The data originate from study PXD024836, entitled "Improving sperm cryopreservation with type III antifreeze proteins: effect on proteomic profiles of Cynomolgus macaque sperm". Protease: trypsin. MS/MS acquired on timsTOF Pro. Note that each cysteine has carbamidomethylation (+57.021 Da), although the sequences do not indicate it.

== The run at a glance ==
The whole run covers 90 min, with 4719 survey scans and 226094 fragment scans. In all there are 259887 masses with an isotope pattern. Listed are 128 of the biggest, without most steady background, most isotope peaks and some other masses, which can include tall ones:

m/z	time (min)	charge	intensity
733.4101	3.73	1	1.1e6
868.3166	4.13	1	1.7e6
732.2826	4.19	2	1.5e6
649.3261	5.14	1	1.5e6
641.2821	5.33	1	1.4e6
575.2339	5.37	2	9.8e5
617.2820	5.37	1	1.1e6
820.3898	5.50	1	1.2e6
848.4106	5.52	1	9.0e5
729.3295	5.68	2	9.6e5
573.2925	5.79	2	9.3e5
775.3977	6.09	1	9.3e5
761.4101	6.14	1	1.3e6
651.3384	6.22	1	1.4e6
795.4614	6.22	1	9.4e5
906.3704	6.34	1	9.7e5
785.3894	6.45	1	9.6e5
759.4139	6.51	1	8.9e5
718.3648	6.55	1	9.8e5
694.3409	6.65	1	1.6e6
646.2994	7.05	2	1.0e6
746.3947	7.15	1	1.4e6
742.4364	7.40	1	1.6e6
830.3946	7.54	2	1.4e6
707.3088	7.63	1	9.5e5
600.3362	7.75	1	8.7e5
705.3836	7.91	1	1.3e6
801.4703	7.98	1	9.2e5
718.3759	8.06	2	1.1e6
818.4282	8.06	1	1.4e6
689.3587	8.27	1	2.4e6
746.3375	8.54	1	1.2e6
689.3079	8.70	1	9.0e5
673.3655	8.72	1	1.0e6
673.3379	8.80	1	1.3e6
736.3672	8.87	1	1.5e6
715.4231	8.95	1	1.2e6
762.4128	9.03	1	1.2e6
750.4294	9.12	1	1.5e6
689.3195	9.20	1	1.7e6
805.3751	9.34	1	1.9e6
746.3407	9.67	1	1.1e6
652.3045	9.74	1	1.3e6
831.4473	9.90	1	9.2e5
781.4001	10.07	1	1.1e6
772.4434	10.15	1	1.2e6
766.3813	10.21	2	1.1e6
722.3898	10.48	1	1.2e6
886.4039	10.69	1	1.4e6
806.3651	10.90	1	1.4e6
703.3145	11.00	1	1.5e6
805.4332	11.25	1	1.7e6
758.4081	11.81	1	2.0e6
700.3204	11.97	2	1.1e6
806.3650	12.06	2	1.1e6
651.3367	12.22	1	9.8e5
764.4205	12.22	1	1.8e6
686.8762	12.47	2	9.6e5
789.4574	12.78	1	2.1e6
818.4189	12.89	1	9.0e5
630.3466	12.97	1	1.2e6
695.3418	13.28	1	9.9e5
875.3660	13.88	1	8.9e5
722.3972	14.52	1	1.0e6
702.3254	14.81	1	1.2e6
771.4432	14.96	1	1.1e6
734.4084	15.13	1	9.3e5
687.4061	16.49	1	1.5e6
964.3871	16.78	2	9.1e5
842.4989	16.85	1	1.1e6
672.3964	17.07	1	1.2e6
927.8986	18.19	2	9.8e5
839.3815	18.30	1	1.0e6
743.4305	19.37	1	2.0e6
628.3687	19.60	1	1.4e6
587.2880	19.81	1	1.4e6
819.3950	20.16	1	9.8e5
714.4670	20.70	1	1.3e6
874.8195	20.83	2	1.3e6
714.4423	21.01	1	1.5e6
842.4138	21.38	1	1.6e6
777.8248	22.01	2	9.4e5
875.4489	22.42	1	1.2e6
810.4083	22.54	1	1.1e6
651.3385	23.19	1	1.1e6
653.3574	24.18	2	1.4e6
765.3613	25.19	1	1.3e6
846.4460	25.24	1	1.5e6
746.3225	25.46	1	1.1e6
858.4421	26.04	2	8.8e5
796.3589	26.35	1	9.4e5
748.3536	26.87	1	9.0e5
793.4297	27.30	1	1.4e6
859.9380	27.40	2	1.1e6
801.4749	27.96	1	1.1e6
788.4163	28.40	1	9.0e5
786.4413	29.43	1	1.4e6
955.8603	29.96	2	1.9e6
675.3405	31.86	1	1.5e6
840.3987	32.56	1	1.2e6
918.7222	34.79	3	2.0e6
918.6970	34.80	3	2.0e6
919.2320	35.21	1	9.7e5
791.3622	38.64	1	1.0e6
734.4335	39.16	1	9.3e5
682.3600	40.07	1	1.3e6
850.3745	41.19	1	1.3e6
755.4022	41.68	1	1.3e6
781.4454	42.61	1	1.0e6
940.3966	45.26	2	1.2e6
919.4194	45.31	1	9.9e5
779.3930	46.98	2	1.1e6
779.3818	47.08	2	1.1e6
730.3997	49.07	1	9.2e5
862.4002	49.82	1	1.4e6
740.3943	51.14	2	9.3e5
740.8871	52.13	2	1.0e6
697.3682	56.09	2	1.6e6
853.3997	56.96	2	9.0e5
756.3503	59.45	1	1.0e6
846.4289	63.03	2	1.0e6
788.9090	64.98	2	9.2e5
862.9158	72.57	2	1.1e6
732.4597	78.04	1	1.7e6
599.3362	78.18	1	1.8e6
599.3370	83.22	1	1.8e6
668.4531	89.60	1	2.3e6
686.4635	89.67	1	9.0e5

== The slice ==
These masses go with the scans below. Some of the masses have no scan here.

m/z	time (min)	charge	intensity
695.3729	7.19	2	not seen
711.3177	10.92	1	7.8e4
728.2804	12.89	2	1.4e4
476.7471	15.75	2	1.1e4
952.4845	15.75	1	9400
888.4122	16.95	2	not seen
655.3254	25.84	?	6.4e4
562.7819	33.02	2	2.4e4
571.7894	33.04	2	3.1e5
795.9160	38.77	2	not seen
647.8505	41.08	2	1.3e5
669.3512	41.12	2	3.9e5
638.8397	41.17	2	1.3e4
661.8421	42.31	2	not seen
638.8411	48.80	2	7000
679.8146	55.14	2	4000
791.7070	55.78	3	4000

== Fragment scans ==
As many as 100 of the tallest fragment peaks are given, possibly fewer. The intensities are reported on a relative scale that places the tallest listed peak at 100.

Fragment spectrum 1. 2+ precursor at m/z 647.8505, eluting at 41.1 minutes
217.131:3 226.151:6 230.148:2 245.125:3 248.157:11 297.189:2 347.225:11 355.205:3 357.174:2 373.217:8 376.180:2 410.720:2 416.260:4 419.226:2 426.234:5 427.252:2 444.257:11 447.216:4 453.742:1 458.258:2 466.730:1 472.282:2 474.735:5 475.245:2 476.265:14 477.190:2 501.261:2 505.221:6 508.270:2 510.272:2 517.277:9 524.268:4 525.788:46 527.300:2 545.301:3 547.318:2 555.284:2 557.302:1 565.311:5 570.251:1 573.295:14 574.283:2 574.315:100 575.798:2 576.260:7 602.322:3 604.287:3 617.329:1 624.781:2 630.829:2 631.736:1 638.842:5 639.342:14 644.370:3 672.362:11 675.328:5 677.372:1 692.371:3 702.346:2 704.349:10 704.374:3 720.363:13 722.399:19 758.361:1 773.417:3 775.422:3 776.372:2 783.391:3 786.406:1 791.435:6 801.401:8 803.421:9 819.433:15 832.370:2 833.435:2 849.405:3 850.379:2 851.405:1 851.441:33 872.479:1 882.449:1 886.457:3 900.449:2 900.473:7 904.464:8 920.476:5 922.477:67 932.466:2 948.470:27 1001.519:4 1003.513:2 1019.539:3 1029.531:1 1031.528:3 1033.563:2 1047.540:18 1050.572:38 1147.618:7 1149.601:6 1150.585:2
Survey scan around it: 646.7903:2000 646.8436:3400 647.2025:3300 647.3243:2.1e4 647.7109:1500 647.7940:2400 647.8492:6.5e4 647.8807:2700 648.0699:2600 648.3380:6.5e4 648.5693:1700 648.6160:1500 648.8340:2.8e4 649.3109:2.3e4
Peak identities:
- y2 +TK, 248.157
- y3 +V, 347.225
- y4 +E, 476.265
- y6 +FV, 722.399
- y7 +E, 851.441
- y8 +A, 922.477
- y9 +K, 1050.572
- y9++, 525.788
- y10 +P, 1147.618
- y10++, 574.315
- b2 +FP, 245.125
- b3 +K, 373.217
- b4 +A, 444.257
- b5 +E, 573.295
- b6 +F, 720.363
- b7 +V, 819.433
- b8 +E, 948.470
- b8++, 474.735
- b9 +V, 1047.540
- b9++, 524.268
- y2-H2O, 230.148
- y4-H2O, 458.258
- y7-H2O, 833.435
- y8-H2O, 904.464
- y9-NH3++, 517.277
- y10-H2O++, 565.311
- b3-H2O, 355.205
- b5-H2O, 555.284
- b6-H2O, 702.346
- b9-H2O, 1029.531
- a2, 217.131
- a4, 416.260
- a5, 545.301
- a6, 692.371
- a7, 791.435
- a8, 920.476
- a9, 1019.539
- precursor-H2O++, 638.842
- precursor-NH3++, 639.342
- internal PK, 226.151
- internal PKA, 297.189
- internal EFV, 376.180
- internal AEFV, 447.216
- internal EFVE, 505.221
- internal PKAEFV, 672.362
Match: FPKAEFVEVTK, 99%

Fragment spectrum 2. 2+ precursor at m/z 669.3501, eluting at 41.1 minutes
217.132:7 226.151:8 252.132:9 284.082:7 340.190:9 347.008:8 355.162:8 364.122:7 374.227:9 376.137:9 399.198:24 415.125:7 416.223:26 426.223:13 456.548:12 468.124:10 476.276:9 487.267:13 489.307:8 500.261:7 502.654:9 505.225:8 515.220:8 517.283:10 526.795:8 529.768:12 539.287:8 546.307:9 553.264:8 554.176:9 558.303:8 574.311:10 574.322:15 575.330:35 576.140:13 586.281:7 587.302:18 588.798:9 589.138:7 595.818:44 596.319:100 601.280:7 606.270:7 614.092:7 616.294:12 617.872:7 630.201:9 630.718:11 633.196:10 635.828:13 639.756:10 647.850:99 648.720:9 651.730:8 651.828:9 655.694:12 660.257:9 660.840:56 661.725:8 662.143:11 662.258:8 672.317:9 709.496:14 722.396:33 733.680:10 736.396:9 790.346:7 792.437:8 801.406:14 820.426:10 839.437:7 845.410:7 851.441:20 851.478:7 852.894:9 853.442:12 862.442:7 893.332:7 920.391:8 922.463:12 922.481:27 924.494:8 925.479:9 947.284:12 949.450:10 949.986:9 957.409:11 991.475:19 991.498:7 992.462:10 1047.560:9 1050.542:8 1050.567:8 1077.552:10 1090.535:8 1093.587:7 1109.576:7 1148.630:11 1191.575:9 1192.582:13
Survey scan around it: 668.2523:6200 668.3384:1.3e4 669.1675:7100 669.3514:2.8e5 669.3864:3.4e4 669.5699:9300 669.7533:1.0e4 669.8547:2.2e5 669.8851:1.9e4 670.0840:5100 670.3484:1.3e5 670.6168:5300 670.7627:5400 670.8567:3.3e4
Compared with scan 1, the neutral mass is about 43.00 Da heavier. The peaks in common include scan 1's y4, y6, y7 and y8. Moved by the same mass: that scan's b3 to 416.223, b4 to 487.267, b5 to 616.294, b7 to 862.442, b9 to 1090.535.
Peak identities:
- y4, 476.276
- y5 +V, 575.330
- y6 +F, 722.396
- y7 +E, 851.441
- y7++, 426.223
- y8 +A, 922.481
- y9 +K[+43.0058], 1093.587
- y10++ +P, 595.818
- b3 +FPK[+43.0058], 416.223
- b4 +A, 487.267
- b5 +E, 616.294
- b7 +FV, 862.442
- b8 +E, 991.498
- b9 +V, 1090.535
- b10 +T, 1191.575
- y5-NH3, 558.303
- b3-NH3, 399.198
- b7-NH3, 845.410
- b10-H2O++, 587.302
- a2, 217.132
- precursor-NH3++, 660.840
- internal EFVE, 505.225
Match: FPK[+43.0058]AEFVEVTK, 75%; else [+43.0058]-FPKAEFVEVTK, 10%
The doubt is over which residue is modified.

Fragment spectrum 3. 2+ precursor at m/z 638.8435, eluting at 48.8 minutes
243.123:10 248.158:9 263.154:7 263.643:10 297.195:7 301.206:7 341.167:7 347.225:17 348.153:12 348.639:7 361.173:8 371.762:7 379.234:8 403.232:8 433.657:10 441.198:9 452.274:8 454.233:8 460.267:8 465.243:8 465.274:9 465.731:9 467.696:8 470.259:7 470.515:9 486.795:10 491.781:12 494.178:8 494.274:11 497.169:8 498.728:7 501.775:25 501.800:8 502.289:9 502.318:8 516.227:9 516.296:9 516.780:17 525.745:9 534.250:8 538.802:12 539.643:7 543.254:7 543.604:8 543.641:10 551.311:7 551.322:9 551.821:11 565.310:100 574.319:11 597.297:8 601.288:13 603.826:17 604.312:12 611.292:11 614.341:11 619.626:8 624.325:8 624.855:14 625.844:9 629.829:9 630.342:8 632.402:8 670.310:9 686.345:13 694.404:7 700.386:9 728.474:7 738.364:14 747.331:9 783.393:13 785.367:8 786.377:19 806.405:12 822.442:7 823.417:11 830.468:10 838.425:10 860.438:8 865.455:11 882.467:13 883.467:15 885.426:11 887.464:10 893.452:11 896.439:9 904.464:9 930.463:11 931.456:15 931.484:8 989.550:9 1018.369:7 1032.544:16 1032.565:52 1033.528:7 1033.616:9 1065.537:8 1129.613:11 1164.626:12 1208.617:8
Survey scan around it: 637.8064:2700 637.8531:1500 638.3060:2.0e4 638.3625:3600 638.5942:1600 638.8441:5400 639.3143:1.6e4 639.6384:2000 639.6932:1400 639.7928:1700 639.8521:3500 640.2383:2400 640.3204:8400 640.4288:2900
Peak identities:
- y2 +TK, 248.158
- y3 +V, 347.225
- y8, 904.464
- y9 +K, 1032.565
- y9++, 516.780
- y10 +P, 1129.613
- y10++, 565.310
- b8, 930.463
- b8++, 465.731
- internal AEF, 348.153
Match: FPKAEFVE[-18.0106]VTK, 45%; else FPKAE[-18.0106]FVEVTK, 40%
The doubt is over which residue is modified.

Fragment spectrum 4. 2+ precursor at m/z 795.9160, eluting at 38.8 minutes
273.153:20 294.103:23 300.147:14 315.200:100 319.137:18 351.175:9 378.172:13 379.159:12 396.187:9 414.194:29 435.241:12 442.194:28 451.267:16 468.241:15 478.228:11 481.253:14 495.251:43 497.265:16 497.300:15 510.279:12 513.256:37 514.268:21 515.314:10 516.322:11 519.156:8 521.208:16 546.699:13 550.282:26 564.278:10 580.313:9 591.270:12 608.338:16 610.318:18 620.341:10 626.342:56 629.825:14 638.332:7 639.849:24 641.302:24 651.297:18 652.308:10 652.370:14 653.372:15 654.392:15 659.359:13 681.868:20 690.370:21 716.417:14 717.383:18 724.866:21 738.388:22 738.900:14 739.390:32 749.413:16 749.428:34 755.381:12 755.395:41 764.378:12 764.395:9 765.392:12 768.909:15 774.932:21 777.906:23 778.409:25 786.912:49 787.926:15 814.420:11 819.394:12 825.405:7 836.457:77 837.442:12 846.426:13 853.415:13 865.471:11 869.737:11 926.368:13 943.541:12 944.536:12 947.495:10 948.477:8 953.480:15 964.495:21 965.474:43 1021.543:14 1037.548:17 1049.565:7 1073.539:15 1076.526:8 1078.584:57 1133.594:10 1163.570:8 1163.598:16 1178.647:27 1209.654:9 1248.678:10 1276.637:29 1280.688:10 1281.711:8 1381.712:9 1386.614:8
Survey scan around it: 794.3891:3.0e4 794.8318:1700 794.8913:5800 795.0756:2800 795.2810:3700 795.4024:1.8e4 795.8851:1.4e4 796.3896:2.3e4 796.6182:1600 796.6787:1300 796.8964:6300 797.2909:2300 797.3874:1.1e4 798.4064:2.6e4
Peak identities:
- y3 +PAK, 315.200
- y5 +SL, 515.314
- y6 +H, 652.370
- y7 +P, 749.428
- y8 +S, 836.457
- y10 +LE, 1078.584
- y12++ +TV, 639.849
- y13++ +T, 690.370
- y14++ +P, 738.900
- b4, 414.194
- b5 +V, 513.256
- b6 +L, 626.342
- b7 +E, 755.395
- b10 +SPH, 1076.526
- b11 +S, 1163.570
- b12 +L, 1276.637
- y5-H2O, 497.300
- y9-H2O, 947.495
- y9-NH3, 948.477
- y11-H2O++, 580.313
- y13-NH3++, 681.868
- b4-H2O, 396.187
- b5-H2O, 495.251
- b6-H2O, 608.338
- b8-NH3, 825.405
- b12-H2O++, 629.825
- precursor-H2O++, 786.912
Match: NPTTVLESPHSLPAK, 99%

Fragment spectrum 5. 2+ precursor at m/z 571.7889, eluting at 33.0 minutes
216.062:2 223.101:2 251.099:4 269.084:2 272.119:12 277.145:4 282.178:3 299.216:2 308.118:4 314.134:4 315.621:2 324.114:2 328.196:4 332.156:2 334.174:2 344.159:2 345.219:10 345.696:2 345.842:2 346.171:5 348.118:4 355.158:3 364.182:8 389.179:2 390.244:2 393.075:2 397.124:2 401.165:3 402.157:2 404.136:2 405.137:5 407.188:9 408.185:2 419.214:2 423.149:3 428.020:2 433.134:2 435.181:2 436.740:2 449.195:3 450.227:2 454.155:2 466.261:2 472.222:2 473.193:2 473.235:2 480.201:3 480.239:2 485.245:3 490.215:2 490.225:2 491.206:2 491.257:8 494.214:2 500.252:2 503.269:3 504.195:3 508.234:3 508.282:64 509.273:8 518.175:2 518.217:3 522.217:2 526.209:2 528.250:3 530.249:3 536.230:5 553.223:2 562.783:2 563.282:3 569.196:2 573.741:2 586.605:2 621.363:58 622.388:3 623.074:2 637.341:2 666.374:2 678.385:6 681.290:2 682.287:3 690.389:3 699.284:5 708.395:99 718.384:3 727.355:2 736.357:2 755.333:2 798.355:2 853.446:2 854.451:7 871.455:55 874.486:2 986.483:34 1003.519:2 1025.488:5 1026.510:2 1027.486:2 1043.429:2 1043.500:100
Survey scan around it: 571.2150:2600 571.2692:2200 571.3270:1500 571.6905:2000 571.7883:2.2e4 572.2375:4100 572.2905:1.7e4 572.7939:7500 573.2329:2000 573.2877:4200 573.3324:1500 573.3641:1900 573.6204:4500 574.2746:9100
Peak identities:
- y3 +IGR, 345.219
- y4 +Y, 508.282
- y5 +L, 621.363
- y6 +S, 708.395
- y7 +Y, 871.455
- y8 +D, 986.483
- y9 +G, 1043.500
- b3 +VGD, 272.119
- b4 +Y, 435.181
- b5 +S, 522.217
- b7 +LY, 798.355
- y3-NH3, 328.196
- y4-NH3, 491.257
- y6-H2O, 690.389
- y6-H2O++, 345.696
- y7-H2O, 853.446
- y9-H2O, 1025.488
- a4, 407.188
- a5, 494.214
- precursor-H2O++, 562.783
- internal YS, 251.099
- internal YIG, 334.174
- internal YSL-H2O, 346.171
- internal YSL, 364.182
- precursor-H2O++ isotope, 563.282
Match: VGDYSLYIGR, 99%

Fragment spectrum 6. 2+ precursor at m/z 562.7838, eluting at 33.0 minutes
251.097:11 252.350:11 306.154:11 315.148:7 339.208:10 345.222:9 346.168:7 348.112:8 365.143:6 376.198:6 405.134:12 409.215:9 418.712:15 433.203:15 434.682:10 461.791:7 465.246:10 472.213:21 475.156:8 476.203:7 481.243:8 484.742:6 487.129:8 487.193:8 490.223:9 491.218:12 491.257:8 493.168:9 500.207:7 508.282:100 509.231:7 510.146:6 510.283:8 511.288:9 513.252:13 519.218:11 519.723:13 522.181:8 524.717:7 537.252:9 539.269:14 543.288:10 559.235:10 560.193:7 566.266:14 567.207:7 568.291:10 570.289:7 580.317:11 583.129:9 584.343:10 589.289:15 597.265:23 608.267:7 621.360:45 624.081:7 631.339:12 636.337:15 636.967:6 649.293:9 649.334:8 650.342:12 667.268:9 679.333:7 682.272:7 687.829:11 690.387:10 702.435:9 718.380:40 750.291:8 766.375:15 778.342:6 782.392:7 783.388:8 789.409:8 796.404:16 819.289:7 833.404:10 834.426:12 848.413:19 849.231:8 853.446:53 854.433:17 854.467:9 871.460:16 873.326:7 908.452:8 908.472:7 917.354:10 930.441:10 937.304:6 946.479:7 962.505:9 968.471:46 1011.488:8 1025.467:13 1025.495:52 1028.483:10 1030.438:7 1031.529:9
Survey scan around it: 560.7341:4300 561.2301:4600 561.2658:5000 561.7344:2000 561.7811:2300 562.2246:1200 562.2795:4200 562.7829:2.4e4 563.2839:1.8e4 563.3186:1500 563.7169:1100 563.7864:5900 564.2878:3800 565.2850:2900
Against scan 5, the neutral mass is about 18.01 Da lighter. Recurring here: that scan's y3, y4 and y5. Moved by the same mass: scan 5's y6 to 690.387, y7 to 853.446, y8 to 968.471, y9 to 1025.495.
Peak identities:
- y3 +IGR, 345.222
- y4 +Y, 508.282
- y5 +L, 621.360
- y6 +S[-18.0106], 690.387
- y7 +Y, 853.446
- y8 +D, 968.471
- y8++, 484.742
- y9 +G, 1025.495
- y9++, 513.252
- y4-NH3, 491.257
- y7-NH3++, 418.712
- internal GDYS[-18.0106], 405.134
- internal YS[-18.0106]LY, 509.231
Match: VGDYS[-18.0106]LYIGR, 55%; else VGD[-18.0106]YSLYIGR, 30%
The doubt is over which residue is modified.

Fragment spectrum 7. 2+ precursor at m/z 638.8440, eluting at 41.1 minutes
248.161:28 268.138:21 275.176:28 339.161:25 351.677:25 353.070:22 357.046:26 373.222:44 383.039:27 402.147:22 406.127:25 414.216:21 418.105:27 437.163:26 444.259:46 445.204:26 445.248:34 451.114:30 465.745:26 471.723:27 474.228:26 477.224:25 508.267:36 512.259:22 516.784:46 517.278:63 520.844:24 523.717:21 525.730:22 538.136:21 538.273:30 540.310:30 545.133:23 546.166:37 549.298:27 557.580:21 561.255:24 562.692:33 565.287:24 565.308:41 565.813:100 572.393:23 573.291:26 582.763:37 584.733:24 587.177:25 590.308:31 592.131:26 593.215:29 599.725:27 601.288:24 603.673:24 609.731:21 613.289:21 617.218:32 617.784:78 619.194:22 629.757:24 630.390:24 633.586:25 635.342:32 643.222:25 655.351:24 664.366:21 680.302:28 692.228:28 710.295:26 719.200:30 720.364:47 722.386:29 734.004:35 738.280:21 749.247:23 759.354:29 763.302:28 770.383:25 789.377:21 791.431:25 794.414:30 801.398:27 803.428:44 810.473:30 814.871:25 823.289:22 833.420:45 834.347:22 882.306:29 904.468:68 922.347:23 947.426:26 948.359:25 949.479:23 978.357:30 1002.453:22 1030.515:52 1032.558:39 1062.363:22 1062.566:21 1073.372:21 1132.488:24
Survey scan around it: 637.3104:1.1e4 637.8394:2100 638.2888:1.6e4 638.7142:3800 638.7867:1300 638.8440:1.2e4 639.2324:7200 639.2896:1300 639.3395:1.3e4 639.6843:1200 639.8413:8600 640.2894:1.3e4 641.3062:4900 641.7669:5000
Peak identities:
- y2 +TK, 248.161
- y7, 833.420
- y8 +A, 904.468
- y9 +K, 1032.558
- y9++, 516.784
- y10++ +P, 565.308
- b3 +FPK, 373.222
- b4 +A, 444.259
- b5 +E, 573.291
- b6 +F, 720.364
- b8++ +VE[-18.0106], 465.745
- y5-NH3, 540.310
- y9-NH3++, 508.267
- b6-H2O++, 351.677
Match: FPKAEFVE[-18.0106]VTK, 35%; else FPKAEFVEVT[-18.0106]K, 25%
The doubt is over which residue is modified.

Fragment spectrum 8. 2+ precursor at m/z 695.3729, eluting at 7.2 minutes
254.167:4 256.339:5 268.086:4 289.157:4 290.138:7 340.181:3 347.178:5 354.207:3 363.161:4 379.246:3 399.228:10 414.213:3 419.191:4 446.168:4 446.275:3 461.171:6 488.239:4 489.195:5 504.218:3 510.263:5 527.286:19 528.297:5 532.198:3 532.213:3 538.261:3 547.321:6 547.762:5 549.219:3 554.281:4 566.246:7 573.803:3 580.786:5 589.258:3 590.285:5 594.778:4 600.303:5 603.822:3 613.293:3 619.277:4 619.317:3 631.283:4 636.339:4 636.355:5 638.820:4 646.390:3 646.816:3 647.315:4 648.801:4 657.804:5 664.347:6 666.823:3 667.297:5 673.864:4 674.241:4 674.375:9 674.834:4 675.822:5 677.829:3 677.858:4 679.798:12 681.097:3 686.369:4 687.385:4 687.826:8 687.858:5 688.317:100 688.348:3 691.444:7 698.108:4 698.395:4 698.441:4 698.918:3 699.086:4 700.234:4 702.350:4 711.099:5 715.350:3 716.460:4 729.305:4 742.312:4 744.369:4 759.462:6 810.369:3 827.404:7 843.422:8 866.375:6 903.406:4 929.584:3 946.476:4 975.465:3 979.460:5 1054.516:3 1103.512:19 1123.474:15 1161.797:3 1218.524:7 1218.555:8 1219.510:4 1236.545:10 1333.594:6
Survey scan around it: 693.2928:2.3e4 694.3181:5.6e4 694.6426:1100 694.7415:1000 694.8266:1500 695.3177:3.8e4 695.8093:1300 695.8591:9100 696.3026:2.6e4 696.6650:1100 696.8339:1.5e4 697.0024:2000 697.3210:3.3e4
Peak identities:
- y3 +QK[+43.0058]K, 446.275
- y4 +T, 547.321
- y5 +V, 646.390
- y6 +I, 759.462
- y8 +AV, 929.584
- b5, 532.213
- b6 +V, 631.283
- b7 +I, 744.369
- b10-H2O, 1054.516
- precursor-H2O++, 686.369
Match: GKDCAVIVTQK[+43.0058]K, 20%; else GKDCAVIVTQKK[+43.0058], 20%
The doubt is over which residue is modified.

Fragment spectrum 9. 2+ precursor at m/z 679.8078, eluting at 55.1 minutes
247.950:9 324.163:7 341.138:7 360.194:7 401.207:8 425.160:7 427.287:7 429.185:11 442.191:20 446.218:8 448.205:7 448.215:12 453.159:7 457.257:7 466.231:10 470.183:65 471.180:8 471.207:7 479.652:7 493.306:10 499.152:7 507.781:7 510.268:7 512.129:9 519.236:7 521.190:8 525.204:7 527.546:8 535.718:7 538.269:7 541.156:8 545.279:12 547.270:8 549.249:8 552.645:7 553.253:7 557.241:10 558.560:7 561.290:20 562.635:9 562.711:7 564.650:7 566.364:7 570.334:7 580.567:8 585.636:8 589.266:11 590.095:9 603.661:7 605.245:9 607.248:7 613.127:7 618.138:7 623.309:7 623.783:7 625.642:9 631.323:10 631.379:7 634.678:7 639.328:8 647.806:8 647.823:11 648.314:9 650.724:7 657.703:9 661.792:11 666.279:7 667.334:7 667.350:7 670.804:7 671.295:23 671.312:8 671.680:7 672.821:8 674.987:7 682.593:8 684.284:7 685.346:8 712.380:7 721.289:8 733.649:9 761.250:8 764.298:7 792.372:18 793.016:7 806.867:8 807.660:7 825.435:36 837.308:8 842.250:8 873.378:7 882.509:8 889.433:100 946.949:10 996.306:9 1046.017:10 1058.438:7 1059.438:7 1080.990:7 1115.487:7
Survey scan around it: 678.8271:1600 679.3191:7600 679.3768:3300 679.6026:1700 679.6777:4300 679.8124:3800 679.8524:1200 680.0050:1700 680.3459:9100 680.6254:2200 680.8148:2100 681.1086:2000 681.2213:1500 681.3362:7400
Peak identities: none
Match: unknown

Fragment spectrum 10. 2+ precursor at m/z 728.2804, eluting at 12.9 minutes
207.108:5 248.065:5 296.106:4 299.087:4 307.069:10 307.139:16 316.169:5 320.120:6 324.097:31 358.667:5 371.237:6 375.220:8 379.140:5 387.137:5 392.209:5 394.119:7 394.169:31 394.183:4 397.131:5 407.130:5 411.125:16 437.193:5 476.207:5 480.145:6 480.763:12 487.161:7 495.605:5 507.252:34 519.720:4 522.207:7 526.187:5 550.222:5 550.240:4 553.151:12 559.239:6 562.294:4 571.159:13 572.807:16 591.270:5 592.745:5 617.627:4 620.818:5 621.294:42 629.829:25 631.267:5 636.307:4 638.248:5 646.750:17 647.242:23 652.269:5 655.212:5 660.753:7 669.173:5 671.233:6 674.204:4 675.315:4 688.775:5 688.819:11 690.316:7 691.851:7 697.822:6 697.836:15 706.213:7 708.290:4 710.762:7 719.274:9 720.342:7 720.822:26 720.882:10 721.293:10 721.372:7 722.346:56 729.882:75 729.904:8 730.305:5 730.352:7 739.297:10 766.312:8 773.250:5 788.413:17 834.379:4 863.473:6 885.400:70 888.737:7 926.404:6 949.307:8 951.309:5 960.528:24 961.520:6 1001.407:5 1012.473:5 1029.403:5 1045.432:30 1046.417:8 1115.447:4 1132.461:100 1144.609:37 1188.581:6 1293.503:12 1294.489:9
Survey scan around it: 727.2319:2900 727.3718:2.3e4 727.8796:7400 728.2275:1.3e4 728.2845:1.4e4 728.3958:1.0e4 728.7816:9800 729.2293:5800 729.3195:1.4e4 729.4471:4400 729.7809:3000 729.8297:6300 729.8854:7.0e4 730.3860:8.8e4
Peak identities:
- y2 +CK, 307.139
- y3 +S, 394.169
- y4 +L, 507.252
- y5 +N, 621.294
- y6 +T, 722.346
- y7 +Y, 885.400
- y8 +C, 1045.432
- y9 +S, 1132.461
- y10++ +C, 646.750
- b2 +YC, 324.097
- b3 +S, 411.125
- b4 +C, 571.159
- b7 +YTN, 949.307
- y9-NH3, 1115.447
- b4-H2O, 553.151
- a2, 296.106
- precursor-H2O++, 719.274
- internal CS, 248.065
Match: YCSCYTNLSCK, 99%

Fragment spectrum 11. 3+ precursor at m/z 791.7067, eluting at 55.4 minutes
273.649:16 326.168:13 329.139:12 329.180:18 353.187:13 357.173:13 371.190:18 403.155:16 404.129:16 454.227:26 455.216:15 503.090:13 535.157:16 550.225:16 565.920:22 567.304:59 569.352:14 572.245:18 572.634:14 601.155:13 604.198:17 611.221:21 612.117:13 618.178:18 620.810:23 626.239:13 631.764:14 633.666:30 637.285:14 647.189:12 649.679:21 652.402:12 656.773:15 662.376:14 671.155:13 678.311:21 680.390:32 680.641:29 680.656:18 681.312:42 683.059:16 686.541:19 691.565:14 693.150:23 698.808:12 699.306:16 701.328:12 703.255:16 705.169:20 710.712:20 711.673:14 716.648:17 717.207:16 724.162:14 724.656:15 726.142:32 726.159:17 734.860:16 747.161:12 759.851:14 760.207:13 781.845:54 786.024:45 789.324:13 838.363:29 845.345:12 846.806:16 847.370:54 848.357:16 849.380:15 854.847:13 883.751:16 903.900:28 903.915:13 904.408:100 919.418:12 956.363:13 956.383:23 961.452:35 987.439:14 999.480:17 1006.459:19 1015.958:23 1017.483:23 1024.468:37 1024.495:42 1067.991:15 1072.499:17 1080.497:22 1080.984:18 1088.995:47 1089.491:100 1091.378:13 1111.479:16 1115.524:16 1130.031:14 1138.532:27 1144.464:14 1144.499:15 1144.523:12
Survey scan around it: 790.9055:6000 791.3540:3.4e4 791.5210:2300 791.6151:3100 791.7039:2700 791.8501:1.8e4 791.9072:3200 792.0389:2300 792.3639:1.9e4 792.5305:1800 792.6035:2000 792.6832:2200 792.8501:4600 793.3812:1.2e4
Peak identities:
- y5, 681.312
- y8 +TSH, 1006.459
- y12++, 781.845
- y13++ +M, 847.370
- y14++ +L, 903.915
- y16++ +QL, 1024.495
- y17++ +E, 1088.995
- y18++ +V, 1138.532
- b3 +PVE, 326.168
- b4 +Q, 454.227
- b5 +L, 567.304
- b6 +L, 680.390
- b12++, 734.860
- y13-H2O++, 838.363
- y16-NH3++, 1015.958
- y17-NH3++, 1080.497
- y18-NH3++, 1130.031
- b6-H2O, 662.376
- b15-H2O++, 919.418
- precursor-NH3+++, 786.024
- internal VEQ, 357.173
- internal EQL, 371.190
- y17++ isotope, 1089.491
Match: PVEQLLMYQQHTSHYDLDR, 99%

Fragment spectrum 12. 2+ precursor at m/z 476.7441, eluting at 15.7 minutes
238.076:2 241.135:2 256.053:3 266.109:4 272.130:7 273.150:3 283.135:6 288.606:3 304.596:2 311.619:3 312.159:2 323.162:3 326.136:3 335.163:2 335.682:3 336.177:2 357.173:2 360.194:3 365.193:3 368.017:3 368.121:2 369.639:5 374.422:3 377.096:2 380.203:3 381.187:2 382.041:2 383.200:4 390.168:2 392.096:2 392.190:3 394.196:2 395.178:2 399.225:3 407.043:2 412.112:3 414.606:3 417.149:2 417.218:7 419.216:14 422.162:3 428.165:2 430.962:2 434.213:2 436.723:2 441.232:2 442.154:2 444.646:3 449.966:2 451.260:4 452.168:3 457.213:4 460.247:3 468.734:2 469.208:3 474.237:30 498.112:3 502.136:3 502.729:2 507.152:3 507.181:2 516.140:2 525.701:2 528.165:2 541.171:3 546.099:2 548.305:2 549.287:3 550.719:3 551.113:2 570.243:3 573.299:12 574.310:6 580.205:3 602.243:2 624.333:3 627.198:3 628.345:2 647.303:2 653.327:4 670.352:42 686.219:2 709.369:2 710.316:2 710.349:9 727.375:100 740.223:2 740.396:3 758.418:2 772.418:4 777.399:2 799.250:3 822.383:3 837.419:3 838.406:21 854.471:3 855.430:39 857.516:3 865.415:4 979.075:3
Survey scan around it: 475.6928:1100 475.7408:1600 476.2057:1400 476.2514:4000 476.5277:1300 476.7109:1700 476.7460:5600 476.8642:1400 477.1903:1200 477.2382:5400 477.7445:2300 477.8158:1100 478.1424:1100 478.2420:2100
Peak identities:
- y3 +ANR, 360.194
- y4 +G, 417.218
- y5 +G, 474.237
- y6 +V, 573.299
- y7 +P, 670.352
- y7++, 335.682
- y8 +G, 727.375
- y9 +Q, 855.430
- b3 +PQG, 283.135
- y2-NH3, 272.130
- y5-NH3, 457.213
- y7-NH3, 653.327
- y8-NH3, 710.349
- y9-NH3, 838.406
- b3-NH3, 266.109
- b8-NH3, 647.303
Match: PQGPVGGANR, 99%

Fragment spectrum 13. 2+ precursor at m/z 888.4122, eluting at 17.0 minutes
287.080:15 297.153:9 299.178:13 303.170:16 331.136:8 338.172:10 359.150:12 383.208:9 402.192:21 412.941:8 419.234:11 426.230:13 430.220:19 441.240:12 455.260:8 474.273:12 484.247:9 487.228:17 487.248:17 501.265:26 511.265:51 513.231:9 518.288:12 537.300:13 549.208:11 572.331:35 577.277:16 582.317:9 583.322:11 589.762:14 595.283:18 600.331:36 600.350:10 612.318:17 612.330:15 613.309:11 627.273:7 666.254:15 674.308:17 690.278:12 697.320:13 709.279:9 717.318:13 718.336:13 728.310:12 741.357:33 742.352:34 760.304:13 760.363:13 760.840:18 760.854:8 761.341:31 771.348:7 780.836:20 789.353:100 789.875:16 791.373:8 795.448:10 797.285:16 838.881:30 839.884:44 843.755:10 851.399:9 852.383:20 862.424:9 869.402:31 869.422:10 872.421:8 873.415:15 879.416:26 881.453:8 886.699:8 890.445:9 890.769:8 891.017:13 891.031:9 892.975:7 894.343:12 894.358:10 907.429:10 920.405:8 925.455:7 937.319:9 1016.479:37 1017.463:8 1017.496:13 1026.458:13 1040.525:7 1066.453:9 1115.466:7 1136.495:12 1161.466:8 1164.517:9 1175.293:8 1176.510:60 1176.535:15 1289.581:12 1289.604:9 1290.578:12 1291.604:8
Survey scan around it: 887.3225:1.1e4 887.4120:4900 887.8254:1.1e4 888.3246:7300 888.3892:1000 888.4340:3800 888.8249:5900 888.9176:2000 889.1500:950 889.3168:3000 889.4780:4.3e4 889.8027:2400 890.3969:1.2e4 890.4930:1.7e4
Peak identities:
- y3 +GAR, 303.170
- y5 +HA, 511.265
- y6 +T, 612.318
- y7 +E, 741.357
- y8 +Q, 869.422
- y9 +F, 1016.479
- y10 +C, 1176.510
- y11 +L, 1289.604
- y13++ +SG, 717.318
- y14++ +S, 760.854
- y15++ +G, 789.353
- y16++ +V, 838.881
- b5, 430.220
- b6 +G, 487.248
- b7 +L, 600.331
- b8 +C, 760.363
- b9 +F, 907.429
- b11 +QE, 1164.517
- y6-NH3, 595.283
- y8-H2O, 851.399
- y8-NH3, 852.383
- y15-NH3++, 780.836
- b7-H2O, 582.317
- b8-H2O, 742.352
- b10-H2O, 1017.496
- precursor-H2O++, 879.416
Match: VVGSSGLCFQETHAGAR, 99%

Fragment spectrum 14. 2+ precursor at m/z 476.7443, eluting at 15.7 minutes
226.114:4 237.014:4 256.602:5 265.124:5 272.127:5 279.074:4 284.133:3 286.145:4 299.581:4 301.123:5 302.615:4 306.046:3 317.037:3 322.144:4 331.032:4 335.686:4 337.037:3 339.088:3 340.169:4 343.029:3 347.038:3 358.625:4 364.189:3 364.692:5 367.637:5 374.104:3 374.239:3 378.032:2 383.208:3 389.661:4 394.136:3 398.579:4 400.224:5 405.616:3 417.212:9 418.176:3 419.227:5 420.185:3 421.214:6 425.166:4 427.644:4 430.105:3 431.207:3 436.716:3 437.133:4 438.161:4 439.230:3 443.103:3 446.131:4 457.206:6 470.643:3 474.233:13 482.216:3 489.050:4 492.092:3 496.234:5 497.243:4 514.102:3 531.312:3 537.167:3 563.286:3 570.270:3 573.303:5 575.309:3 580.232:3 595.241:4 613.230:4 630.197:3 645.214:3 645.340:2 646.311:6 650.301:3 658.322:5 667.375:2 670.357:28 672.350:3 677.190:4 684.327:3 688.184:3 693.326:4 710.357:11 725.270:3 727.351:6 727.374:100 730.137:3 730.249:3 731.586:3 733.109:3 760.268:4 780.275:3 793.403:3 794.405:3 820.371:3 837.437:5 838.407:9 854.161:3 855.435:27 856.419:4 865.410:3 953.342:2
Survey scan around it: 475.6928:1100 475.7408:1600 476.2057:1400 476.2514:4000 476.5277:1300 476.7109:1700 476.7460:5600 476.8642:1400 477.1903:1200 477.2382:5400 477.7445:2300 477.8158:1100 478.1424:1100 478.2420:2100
Same precursor as scan 12 and at about the same time. The peaks in common include scan 12's y4, y5, y6, y7, y7++, y8 and y9.
Peak identities:
- y4, 417.212
- y5 +G, 474.233
- y6 +V, 573.303
- y7 +P, 670.357
- y7++, 335.686
- y8 +G, 727.374
- y8++, 364.189
- y9 +Q, 855.435
- b2 +PQ, 226.114
- y2-NH3, 272.127
- y5-NH3, 457.206
- y8-NH3, 710.357
- y9-NH3, 838.407
- b3-H2O, 265.124
- b8-H2O, 646.311
Match: PQGPVGGANR, 99%

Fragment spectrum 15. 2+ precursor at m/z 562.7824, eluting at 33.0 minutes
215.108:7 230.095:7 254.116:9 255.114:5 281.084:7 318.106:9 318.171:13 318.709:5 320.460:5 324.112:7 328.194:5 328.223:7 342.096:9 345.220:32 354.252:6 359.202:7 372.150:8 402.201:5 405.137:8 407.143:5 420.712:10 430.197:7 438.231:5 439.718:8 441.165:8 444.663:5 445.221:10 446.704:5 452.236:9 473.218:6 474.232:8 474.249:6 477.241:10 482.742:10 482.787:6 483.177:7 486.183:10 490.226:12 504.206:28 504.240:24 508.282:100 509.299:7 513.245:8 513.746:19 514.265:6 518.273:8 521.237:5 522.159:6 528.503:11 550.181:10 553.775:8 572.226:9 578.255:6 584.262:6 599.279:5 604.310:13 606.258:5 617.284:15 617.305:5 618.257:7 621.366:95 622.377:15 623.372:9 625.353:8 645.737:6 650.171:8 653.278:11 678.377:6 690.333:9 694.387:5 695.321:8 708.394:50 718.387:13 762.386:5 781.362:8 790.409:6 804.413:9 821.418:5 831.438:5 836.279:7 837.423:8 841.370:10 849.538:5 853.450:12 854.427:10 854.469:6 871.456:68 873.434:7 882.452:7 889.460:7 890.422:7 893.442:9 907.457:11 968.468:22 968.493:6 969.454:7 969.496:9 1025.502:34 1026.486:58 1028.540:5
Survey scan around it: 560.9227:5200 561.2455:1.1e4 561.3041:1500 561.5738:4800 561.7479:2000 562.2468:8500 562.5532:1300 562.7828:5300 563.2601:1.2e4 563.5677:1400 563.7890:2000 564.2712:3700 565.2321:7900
Relative to scan 5, the neutral mass is about 18.01 Da lighter. Shared peaks include scan 5's y3, y4, y5, y6 and y7. Shifted by that mass: that scan's b5 to 504.206, y9 to 1025.502.
Peak identities:
- y3 +IGR, 345.220
- y4 +Y, 508.282
- y5 +L, 621.366
- y6 +S, 708.394
- y7 +Y, 871.456
- y8 +D[-18.0106], 968.493
- y9 +G, 1025.502
- y9++, 513.245
- b3 +VGD[-18.0106], 254.116
- b5 +YS, 504.206
- b6 +L, 617.284
- b8 +YI, 893.442
- y2-NH3, 215.108
- y3-NH3, 328.194
- y7-H2O, 853.450
- y7-NH3, 854.427
- y9-H2O++, 504.240
- b6-H2O, 599.279
- precursor-H2O++, 553.775
- internal GD[-18.0106]Y, 318.106
- internal GD[-18.0106]YS, 405.137
Match: VGD[-18.0106]YSLYIGR, 90%

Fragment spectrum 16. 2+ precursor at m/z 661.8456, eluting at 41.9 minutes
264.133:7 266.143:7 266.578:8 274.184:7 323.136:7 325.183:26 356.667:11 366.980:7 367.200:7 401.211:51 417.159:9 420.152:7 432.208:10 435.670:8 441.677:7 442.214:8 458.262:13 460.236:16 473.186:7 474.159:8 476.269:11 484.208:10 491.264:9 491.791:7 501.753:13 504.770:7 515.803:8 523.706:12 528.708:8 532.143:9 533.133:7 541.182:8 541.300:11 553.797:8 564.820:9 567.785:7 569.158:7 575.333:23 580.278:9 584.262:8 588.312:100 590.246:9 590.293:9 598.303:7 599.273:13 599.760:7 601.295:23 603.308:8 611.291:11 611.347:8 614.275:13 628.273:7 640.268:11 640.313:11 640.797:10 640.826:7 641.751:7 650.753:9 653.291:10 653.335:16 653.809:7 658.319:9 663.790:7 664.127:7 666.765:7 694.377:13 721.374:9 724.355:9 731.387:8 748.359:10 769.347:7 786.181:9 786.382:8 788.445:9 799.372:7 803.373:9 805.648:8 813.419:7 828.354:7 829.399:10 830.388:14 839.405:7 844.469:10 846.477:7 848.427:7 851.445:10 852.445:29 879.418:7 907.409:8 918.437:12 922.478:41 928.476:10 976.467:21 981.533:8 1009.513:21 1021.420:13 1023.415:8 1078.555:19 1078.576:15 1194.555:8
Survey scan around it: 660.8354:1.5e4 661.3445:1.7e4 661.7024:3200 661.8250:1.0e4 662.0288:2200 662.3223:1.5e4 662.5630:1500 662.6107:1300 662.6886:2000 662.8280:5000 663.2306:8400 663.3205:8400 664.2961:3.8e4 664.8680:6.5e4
Peak identities: none
Match: no confident match

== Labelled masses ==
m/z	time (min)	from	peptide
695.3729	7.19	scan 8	GKDCAVIVTQK[+43.0058]K (only a guess)
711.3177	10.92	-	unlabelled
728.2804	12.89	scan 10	YCSCYTNLSCK
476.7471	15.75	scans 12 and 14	PQGPVGGANR
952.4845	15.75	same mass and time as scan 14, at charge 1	PQGPVGGANR
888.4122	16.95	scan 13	VVGSSGLCFQETHAGAR
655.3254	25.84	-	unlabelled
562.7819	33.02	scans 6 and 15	VGD[-18.0106]YSLYIGR
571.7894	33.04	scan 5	VGDYSLYIGR
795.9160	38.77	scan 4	NPTTVLESPHSLPAK
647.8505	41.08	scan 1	FPKAEFVEVTK
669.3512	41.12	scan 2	FPK[+43.0058]AEFVEVTK (uncertain)
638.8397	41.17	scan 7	FPKAEFVE[-18.0106]VTK (only a guess)
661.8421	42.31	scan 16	unlabelled
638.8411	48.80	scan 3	FPKAEFVE[-18.0106]VTK (site uncertain)
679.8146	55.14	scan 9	unlabelled
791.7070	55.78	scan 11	PVEQLLMYQQHTSHYDLDR